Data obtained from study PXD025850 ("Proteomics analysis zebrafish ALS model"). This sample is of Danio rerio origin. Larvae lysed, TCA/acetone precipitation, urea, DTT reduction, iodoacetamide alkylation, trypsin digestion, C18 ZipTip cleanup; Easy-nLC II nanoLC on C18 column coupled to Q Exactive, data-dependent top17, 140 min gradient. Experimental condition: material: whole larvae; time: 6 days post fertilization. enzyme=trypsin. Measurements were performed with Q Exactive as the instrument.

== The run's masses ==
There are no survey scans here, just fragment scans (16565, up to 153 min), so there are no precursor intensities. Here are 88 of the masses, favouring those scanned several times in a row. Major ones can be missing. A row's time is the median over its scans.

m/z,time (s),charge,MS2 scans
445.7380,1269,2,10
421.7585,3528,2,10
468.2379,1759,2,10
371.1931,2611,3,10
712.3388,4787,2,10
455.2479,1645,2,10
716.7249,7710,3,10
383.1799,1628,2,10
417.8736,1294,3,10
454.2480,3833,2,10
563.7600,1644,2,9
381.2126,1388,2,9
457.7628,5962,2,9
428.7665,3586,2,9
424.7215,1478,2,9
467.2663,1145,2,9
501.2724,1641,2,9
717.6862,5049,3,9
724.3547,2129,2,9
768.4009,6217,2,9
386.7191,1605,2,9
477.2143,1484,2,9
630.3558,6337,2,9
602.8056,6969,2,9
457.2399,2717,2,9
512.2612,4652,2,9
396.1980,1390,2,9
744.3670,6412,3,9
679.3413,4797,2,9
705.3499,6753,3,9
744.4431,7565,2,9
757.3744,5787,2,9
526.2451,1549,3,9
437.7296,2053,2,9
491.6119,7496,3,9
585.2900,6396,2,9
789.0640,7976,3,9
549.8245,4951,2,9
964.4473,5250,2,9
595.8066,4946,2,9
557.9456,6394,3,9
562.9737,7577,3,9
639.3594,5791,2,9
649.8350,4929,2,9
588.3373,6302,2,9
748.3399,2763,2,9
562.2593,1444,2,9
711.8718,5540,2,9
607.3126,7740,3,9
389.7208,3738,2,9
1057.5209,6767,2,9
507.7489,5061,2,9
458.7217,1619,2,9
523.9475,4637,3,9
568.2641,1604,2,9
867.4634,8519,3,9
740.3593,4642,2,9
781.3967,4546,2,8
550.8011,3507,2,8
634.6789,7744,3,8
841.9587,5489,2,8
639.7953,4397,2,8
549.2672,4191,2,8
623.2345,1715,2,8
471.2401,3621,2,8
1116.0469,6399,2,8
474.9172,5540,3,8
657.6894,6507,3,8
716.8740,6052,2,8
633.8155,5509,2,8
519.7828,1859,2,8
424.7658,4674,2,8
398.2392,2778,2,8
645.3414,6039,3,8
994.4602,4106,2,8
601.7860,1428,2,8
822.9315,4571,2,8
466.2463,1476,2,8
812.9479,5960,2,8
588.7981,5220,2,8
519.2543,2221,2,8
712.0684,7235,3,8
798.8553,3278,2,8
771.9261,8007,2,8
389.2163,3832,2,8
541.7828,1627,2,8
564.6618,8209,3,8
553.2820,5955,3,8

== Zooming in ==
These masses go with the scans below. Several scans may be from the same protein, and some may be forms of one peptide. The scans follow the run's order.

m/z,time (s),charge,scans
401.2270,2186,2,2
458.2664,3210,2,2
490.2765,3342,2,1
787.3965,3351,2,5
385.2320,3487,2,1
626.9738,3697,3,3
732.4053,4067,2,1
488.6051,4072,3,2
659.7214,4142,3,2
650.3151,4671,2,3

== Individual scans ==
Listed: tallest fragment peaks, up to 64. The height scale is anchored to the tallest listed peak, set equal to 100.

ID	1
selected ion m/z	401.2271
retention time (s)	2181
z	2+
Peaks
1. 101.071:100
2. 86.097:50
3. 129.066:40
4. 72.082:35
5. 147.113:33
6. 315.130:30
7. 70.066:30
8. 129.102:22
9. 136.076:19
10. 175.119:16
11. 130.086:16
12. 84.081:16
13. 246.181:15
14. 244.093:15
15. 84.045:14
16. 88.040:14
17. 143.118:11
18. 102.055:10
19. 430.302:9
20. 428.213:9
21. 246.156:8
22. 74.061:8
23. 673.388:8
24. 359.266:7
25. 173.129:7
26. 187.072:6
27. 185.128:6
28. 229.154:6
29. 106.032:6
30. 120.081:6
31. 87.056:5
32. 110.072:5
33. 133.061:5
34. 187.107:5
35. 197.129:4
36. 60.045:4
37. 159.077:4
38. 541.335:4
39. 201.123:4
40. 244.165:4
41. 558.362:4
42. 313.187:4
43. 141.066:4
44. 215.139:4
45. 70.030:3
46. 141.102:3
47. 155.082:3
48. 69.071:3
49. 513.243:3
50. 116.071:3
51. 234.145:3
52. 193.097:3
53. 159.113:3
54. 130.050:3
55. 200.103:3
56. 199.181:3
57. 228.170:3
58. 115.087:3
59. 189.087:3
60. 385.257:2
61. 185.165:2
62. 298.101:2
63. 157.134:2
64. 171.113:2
Possible identities:
  GADQALVK | confident
Peaks accounted for: {"a2": 101.071, "L/I immonium": 86.097, "b2": 129.066, "V immonium": 72.082, "y1": 147.113, "int(ADQ)": 315.130, "y1-H2O": 129.102, "y1-NH3": 130.086, "K-NH3 immonium": 84.081, "y2": 246.181, "b3": 244.093, "Q-NH3 immonium": 84.045, "D immonium": 88.040, "y4": 430.302, "int(DQAL)": 428.213, "y6": 673.388, "y3": 359.266, "int(AD)": 187.072, "int(AL)": 185.128, "y2-NH3": 229.154, "int(AD-CO)": 159.077, "y5-NH3": 541.335, "y5": 558.362, "int(QAL)": 313.187, "int(QA)": 200.103, "y2-H2O": 228.170, "int(AL-CO)": 157.134}

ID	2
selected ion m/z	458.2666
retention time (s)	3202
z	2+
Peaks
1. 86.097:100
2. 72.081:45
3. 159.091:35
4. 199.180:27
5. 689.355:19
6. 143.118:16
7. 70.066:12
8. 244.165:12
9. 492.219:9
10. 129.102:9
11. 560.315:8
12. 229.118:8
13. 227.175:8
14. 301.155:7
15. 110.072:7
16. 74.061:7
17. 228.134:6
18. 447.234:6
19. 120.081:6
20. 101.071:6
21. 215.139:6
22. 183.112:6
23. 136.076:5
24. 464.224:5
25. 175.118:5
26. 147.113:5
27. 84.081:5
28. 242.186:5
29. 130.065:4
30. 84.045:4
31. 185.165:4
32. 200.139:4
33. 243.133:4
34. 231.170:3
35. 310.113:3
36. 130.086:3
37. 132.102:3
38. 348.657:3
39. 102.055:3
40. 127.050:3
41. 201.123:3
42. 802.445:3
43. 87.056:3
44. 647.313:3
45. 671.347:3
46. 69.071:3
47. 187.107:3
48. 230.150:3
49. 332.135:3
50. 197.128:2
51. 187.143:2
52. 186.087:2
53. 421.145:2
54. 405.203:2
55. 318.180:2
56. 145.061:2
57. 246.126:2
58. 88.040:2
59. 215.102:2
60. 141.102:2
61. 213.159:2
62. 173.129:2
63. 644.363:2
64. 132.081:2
Possible identities:
  IIELGQSR | fairly confident
Peaks accounted for: {"L/I immonium": 86.097, "a2": 199.180, "y6": 689.355, "y5": 560.315, "b2": 227.175, "y4": 447.234, "Q immonium": 101.071, "y1": 175.118, "E-H2O immonium": 84.045, "E immonium": 102.055, "y7": 802.445, "y6-H2O": 671.347}

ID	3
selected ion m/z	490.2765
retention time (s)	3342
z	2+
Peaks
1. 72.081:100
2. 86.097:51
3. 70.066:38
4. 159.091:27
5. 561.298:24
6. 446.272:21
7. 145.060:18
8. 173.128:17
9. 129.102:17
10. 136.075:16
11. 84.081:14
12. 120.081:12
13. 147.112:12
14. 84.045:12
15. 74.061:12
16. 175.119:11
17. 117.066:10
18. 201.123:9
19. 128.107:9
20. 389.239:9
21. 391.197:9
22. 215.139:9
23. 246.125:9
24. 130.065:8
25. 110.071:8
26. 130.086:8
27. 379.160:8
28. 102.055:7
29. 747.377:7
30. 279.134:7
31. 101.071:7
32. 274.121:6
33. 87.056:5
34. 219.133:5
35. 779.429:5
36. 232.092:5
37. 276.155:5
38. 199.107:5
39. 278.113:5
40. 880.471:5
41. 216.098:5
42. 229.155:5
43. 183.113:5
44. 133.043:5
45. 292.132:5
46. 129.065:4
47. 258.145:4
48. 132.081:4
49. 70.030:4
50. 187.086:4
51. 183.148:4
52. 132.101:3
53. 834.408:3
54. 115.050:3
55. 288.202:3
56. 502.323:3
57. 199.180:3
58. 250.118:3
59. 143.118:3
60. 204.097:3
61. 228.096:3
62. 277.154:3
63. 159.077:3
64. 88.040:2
Possible identities:
  VTNYIIEK | confident
Peaks accounted for: {"V immonium": 72.081, "L/I immonium": 86.097, "a2": 173.128, "y1-H2O": 129.102, "Y immonium": 136.075, "K-NH3 immonium": 84.081, "y1": 147.112, "E-H2O immonium": 84.045, "T immonium": 74.061, "b2": 201.123, "y3": 389.239, "int(NYI)": 391.197, "y1-NH3": 130.086, "int(TNY)": 379.160, "E immonium": 102.055, "N immonium": 87.056, "y6": 779.429, "y2": 276.155, "y7": 880.471, "b2-H2O": 183.113, "y2-H2O": 258.145, "y4": 502.323}

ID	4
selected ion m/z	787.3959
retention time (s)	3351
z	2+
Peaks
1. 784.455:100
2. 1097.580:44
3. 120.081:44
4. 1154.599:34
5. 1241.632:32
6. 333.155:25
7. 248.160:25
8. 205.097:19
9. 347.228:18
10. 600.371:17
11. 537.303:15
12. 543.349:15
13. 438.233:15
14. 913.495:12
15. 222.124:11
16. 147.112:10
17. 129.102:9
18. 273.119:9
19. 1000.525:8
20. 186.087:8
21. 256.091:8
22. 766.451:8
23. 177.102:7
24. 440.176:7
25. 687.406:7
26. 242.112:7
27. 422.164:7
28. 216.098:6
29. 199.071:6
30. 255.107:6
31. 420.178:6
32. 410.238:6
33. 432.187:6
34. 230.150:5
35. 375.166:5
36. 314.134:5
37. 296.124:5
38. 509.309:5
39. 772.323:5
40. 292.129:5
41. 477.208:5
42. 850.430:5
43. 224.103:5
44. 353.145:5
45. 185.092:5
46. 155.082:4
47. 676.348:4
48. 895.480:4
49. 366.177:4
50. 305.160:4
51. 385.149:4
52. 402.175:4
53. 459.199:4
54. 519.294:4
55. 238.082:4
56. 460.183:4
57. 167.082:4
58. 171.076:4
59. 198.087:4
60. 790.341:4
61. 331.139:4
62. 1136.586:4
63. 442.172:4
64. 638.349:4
Possible identities:
  FGQSGPSEPSGPVVTK | confident
Peaks accounted for: {"y8": 784.455, "y11": 1097.580, "F immonium": 120.081, "y12": 1154.599, "y13": 1241.632, "b3": 333.155, "y2": 248.160, "b2": 205.097, "y3": 347.228, "y6": 600.371, "int(PSGPVV)": 537.303, "y5": 543.349, "int(PSGPV)": 438.233, "y9": 913.495, "y1": 147.112, "y1-H2O": 129.102, "int(GQS)": 273.119, "y10": 1000.525, "int(GQ)": 186.087, "y8-H2O": 766.451, "a2": 177.102, "y7": 687.406, "int(SGP)": 242.112, "int(QS)": 216.098, "int(GQS-H2O)": 255.107, "y2-H2O": 230.150, "int(PSE)": 314.134, "int(PSE-H2O)": 296.124, "b8-H2O": 772.323, "b5": 477.208, "int(SGP-H2O)": 224.103, "int(PS)": 185.092, "int(GP)": 155.082, "y14-H2O(2+)": 676.348, "y9-H2O": 895.480, "a3": 305.160, "b4-H2O": 402.175, "b5-H2O": 459.199, "b5-NH3": 460.183, "int(PS-H2O)": 167.082, "int(QS-H2O)": 198.087, "b8": 790.341, "y12-H2O": 1136.586}

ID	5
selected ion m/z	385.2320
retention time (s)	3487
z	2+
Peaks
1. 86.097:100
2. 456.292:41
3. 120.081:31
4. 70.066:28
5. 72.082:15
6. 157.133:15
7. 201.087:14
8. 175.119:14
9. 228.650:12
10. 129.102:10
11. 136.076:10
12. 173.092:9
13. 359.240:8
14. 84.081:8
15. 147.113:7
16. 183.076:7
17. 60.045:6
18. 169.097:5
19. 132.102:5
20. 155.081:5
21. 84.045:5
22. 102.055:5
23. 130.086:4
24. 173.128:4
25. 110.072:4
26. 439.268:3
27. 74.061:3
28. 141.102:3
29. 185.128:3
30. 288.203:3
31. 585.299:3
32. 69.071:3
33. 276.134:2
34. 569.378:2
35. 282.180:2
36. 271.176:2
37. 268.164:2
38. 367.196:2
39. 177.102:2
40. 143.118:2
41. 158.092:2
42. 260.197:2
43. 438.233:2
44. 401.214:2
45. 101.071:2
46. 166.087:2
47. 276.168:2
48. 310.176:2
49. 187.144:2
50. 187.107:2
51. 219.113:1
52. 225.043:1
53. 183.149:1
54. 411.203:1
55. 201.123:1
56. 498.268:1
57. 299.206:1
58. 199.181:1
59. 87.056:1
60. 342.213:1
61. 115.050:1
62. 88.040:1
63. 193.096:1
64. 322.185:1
Possible identities:
  EAIPALR | confident
Peaks accounted for: {"L/I immonium": 86.097, "y4": 456.292, "P immonium": 70.066, "int(AI-CO)": 157.133, "b2": 201.087, "y1": 175.119, "y4(2+)": 228.650, "a2": 173.092, "y3": 359.240, "b2-H2O": 183.076, "int(PA)": 169.097, "E-H2O immonium": 84.045, "a1": 102.055, "y4-NH3": 439.268, "int(PA-CO)": 141.102, "int(AI)": 185.128, "y2": 288.203, "y5": 569.378, "int(AIP)": 282.180, "y2-NH3": 271.176, "y1-NH3": 158.092, "y3-NH3": 342.213}

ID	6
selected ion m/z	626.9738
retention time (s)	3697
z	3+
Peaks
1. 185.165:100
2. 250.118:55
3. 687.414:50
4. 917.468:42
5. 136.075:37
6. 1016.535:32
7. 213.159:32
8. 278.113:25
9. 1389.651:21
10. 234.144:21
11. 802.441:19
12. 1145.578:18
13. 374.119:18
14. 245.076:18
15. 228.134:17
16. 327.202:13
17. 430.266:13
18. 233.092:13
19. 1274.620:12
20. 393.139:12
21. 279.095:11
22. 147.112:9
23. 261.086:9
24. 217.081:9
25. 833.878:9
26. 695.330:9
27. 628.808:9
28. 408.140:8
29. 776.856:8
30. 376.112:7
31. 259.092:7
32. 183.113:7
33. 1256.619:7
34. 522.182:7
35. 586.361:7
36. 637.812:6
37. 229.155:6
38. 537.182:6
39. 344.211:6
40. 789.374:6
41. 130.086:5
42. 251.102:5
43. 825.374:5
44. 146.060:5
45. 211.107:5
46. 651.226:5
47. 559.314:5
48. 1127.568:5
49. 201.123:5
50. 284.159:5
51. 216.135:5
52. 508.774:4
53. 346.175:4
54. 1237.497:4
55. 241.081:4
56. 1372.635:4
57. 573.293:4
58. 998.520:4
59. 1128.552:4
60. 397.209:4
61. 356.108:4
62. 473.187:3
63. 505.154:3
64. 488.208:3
Possible identities:
  VLNYDEEVDDTRPVSK | confident
Peaks accounted for: {"a2": 185.165, "int(NY-CO)": 250.118, "y6": 687.414, "y8": 917.468, "Y immonium": 136.075, "y9": 1016.535, "b2": 213.159, "int(NY)": 278.113, "y12": 1389.651, "y2": 234.144, "y7": 802.441, "y10": 1145.578, "int(DEE)": 374.119, "int(DE)": 245.076, "int(LN)": 228.134, "b3": 327.202, "y4": 430.266, "y11": 1274.620, "int(NYD)": 393.139, "int(YD)": 279.095, "y1": 147.112, "int(DT)": 217.081, "y14(2+)": 833.878, "y12(2+)": 695.330, "y11-H2O(2+)": 628.808, "int(YDE)": 408.140, "y13(2+)": 776.856, "int(EE)": 259.092, "y11-H2O": 1256.619, "int(NYDE)": 522.182, "y5": 586.361, "y11(2+)": 637.812, "int(YDEE)": 537.182, "y6(2+)": 344.211, "y1-NH3": 130.086, "int(YD-CO)": 251.102, "y14-NH3(2+)": 825.374, "y10-H2O": 1127.568, "int(PVS)": 284.159, "y2-H2O": 216.135, "y9(2+)": 508.774, "int(EE-H2O)": 241.081, "y10(2+)": 573.293, "y9-H2O": 998.520, "y10-NH3": 1128.552, "int(DEE-H2O)": 356.108, "int(DEEV)": 473.187, "int(DDTR)": 488.208}

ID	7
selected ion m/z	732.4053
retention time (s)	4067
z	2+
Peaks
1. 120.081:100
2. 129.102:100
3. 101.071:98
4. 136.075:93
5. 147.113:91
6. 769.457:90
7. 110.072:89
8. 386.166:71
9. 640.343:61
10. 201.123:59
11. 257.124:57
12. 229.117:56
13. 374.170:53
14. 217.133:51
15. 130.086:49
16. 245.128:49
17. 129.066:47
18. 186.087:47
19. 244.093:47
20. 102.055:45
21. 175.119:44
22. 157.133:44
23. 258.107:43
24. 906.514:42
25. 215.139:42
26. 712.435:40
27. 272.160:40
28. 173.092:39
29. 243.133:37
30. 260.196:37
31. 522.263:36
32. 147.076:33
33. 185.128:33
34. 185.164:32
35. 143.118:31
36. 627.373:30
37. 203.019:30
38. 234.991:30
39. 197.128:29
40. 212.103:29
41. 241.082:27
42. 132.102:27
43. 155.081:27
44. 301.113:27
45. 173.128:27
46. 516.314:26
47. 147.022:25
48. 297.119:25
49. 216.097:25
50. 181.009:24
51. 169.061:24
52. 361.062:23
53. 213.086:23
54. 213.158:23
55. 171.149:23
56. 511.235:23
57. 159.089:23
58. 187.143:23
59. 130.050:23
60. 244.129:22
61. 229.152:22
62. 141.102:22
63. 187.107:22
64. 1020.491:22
Possible identities:
  IAPFEHGPVAGQIK | confident
Peaks accounted for: {"F immonium": 120.081, "y1-H2O": 129.102, "Q immonium": 101.071, "y1": 147.113, "y8": 769.457, "H immonium": 110.072, "y12(2+)": 640.343, "int(AGQ)": 257.124, "int(PFE)": 374.170, "y1-NH3": 130.086, "E immonium": 102.055, "a2": 157.133, "y9": 906.514, "y7": 712.435, "y2": 260.196, "b2": 185.128, "y5": 516.314}

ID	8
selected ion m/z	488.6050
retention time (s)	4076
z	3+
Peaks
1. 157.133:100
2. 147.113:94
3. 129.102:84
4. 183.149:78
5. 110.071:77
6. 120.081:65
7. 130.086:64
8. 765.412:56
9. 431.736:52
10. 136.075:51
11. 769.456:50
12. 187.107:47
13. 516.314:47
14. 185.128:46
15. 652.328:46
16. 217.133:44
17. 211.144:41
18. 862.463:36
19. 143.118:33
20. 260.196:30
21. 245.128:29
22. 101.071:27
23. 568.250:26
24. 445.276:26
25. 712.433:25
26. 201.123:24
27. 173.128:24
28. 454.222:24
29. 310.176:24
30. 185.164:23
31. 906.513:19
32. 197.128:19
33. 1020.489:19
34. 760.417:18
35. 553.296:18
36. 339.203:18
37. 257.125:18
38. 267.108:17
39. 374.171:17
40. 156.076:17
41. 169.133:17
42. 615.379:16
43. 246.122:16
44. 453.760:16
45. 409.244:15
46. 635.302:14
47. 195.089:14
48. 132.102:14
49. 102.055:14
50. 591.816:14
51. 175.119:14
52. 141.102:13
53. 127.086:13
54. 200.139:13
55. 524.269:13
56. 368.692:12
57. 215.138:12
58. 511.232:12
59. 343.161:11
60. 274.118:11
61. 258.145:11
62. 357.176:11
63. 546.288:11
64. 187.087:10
The same neutral mass as scan 7, in a different charge state and at about the same time. Recurring here: scan 7's b2, y1, y2, y5, y7, y8 and y9.
Possible identities:
  IAPFEHGPVAGQIK | confident
Peaks accounted for: {"a2": 157.133, "y1": 147.113, "y1-H2O": 129.102, "H immonium": 110.071, "F immonium": 120.081, "y1-NH3": 130.086, "y8": 769.456, "y5": 516.314, "b2": 185.128, "y2": 260.196, "Q immonium": 101.071, "int(PFEHG)": 568.250, "y4": 445.276, "y7": 712.433, "y9": 906.513, "int(AGQ)": 257.125, "int(PFE)": 374.171, "y6": 615.379, "y9(2+)": 453.760, "E immonium": 102.055, "y11(2+)": 591.816, "int(PFEH)": 511.232}

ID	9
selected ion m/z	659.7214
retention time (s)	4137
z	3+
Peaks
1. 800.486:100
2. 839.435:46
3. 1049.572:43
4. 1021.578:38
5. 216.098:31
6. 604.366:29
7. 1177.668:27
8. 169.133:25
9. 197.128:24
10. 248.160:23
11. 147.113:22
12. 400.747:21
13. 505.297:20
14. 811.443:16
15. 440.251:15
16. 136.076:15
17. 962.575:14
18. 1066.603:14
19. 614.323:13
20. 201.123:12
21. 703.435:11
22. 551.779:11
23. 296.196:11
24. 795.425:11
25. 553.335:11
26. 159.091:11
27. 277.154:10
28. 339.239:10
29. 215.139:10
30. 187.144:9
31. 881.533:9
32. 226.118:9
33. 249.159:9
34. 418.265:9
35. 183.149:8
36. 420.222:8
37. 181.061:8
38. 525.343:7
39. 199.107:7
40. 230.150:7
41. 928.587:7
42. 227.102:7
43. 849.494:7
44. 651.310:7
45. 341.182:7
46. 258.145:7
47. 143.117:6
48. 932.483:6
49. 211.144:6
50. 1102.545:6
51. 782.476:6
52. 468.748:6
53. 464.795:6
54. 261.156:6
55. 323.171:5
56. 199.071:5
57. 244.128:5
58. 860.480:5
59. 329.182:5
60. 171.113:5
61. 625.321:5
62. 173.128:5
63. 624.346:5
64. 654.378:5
Possible identities:
  SQLERPGAPLKPVVSGITK | confident
Peaks accounted for: {"y8": 800.486, "b8": 839.435, "b10": 1049.572, "a10": 1021.578, "b2": 216.098, "y6": 604.366, "b11": 1177.668, "int(PV-CO)": 169.133, "int(PV)": 197.128, "y2": 248.160, "y1": 147.113, "y8(2+)": 400.747, "y5": 505.297, "a8": 811.443, "int(PVVSG)": 440.251, "b5": 614.323, "y4-NH3(2+)": 201.123, "y7": 703.435, "int(PVV)": 296.196, "int(PVVSGI)": 553.335, "int(PLK)": 339.239, "int(IT)": 215.139, "int(IT-CO)": 187.144, "y17(2+)": 881.533, "int(PGA)": 226.118, "y4": 418.265, "int(PL-CO)": 183.149, "b8(2+)": 420.222, "y2-H2O": 230.150, "y9": 928.587, "int(SGI)": 258.145, "int(GI-CO)": 143.117, "int(PL)": 211.144, "y8-H2O": 782.476, "b9(2+)": 468.748, "y9(2+)": 464.795, "int(PGAP)": 323.171, "b2-NH3": 199.071, "int(VSG)": 244.128, "b3": 329.182, "int(GI)": 171.113}

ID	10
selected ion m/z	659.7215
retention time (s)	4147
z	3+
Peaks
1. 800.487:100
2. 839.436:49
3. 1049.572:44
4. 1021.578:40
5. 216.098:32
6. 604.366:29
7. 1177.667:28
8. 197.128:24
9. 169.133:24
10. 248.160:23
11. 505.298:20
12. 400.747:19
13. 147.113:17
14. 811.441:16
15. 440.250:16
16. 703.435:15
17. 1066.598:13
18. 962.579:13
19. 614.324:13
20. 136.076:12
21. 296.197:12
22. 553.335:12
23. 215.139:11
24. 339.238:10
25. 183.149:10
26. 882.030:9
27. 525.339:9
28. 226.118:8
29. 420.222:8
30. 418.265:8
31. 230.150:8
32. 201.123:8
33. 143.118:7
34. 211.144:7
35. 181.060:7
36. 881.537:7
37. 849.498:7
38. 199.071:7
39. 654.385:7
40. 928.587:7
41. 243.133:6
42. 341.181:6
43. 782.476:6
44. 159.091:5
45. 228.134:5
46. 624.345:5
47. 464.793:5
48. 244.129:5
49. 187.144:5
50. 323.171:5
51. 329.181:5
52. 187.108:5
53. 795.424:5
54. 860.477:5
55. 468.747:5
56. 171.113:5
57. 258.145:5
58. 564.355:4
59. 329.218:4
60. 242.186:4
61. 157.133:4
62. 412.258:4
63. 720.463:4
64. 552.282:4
Same precursor as scan 9 and at about the same time. Recurring here: scan 9's y5, y6, y7, y8, y8(2+), y9, y9(2+) and y17(2+).
Possible identities:
  SQLERPGAPLKPVVSGITK | confident
Peaks accounted for: {"y8": 800.487, "b8": 839.436, "b10": 1049.572, "a10": 1021.578, "b2": 216.098, "y6": 604.366, "b11": 1177.667, "int(PV)": 197.128, "int(PV-CO)": 169.133, "y2": 248.160, "y5": 505.298, "y8(2+)": 400.747, "y1": 147.113, "a8": 811.441, "int(PVVSG)": 440.250, "y7": 703.435, "b5": 614.324, "int(PVV)": 296.197, "int(PVVSGI)": 553.335, "int(IT)": 215.139, "int(PLK)": 339.238, "int(PL-CO)": 183.149, "int(PGA)": 226.118, "b8(2+)": 420.222, "y4": 418.265, "y2-H2O": 230.150, "y4-NH3(2+)": 201.123, "int(GI-CO)": 143.118, "int(PL)": 211.144, "y17(2+)": 881.537, "b2-NH3": 199.071, "y9": 928.587, "int(LE)": 243.133, "y8-H2O": 782.476, "y9(2+)": 464.793, "int(VSG)": 244.129, "int(IT-CO)": 187.144, "int(PGAP)": 323.171, "b3": 329.181, "int(VS)": 187.108, "b9(2+)": 468.747, "int(GI)": 171.113, "int(SGI)": 258.145, "int(LK)": 242.186}

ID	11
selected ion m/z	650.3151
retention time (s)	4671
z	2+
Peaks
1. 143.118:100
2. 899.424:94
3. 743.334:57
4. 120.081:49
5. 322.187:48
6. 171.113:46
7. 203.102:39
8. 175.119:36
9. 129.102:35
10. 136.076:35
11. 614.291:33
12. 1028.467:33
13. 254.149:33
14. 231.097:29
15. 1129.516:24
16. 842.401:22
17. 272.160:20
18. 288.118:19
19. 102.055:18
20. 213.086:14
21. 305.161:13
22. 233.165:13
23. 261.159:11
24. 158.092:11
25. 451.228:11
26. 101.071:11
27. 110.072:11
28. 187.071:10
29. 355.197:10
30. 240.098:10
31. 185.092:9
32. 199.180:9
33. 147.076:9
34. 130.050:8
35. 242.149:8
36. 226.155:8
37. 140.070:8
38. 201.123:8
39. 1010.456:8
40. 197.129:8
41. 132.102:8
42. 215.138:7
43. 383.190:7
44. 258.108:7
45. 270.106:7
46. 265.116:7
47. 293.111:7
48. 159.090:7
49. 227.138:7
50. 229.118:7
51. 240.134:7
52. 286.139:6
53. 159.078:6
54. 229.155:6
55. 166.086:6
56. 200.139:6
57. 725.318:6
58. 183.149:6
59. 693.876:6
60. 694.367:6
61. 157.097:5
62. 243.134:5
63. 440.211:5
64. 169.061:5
Possible identities:
  GLTEGVEYEFR | confident
Peaks accounted for: {"a2": 143.118, "y7": 899.424, "y5": 743.334, "F immonium": 120.081, "y2": 322.187, "b2": 171.113, "int(TE-CO)": 203.102, "y1": 175.119, "int(GV-CO)": 129.102, "Y immonium": 136.076, "y4": 614.291, "y8": 1028.467, "b3-H2O": 254.149, "int(TE)": 231.097, "y9": 1129.516, "y6": 842.401, "b3": 272.160, "int(TEG)": 288.118, "E immonium": 102.055, "int(TE-H2O)": 213.086, "y2-NH3": 305.161, "y1-NH3": 158.092, "y3": 451.228, "int(EG)": 187.071, "int(VE-CO)": 201.123, "y8-H2O": 1010.456, "int(LT-H2O)": 197.129, "int(LT)": 215.138, "b4-H2O": 383.190, "int(TEG-H2O)": 270.106, "int(EY-CO)": 265.116, "int(EY)": 293.111, "int(VE)": 229.118, "int(EGV)": 286.139, "y5-H2O": 725.318, "int(GV)": 157.097, "b5-H2O": 440.211, "int(EG-H2O)": 169.061}

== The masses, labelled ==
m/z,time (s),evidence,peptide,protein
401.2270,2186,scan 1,GADQALVK,ttn.1
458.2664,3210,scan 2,IIELGQSR,ttn.1
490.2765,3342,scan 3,VTNYIIEK,ttn.1
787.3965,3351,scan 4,FGQSGPSEPSGPVVTK,ttn.1
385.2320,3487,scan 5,EAIPALR,ttn.1
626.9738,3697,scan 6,VLNYDEEVDDTRPVSK,ttn.1
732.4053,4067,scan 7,IAPFEHGPVAGQIK,ttn.1
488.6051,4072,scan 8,IAPFEHGPVAGQIK,ttn.1
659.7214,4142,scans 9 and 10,SQLERPGAPLKPVVSGITK,ttn.1
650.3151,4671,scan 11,GLTEGVEYEFR,ttn.1

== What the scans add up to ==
- Scans 1, 2, 3, 4, 5, 6, 7, 8, 9, 10 and 11: 9 peptides of Titin isoform X4 (ttn.1, A0AC58GHI6). These scans cover residues 25124-25142, 25192-25202, 25339-25345, 25457-25464, 25504-25519, 25525-25540, 25590-25597, 25693-25700 and 25866-25879 of its 27519 residues.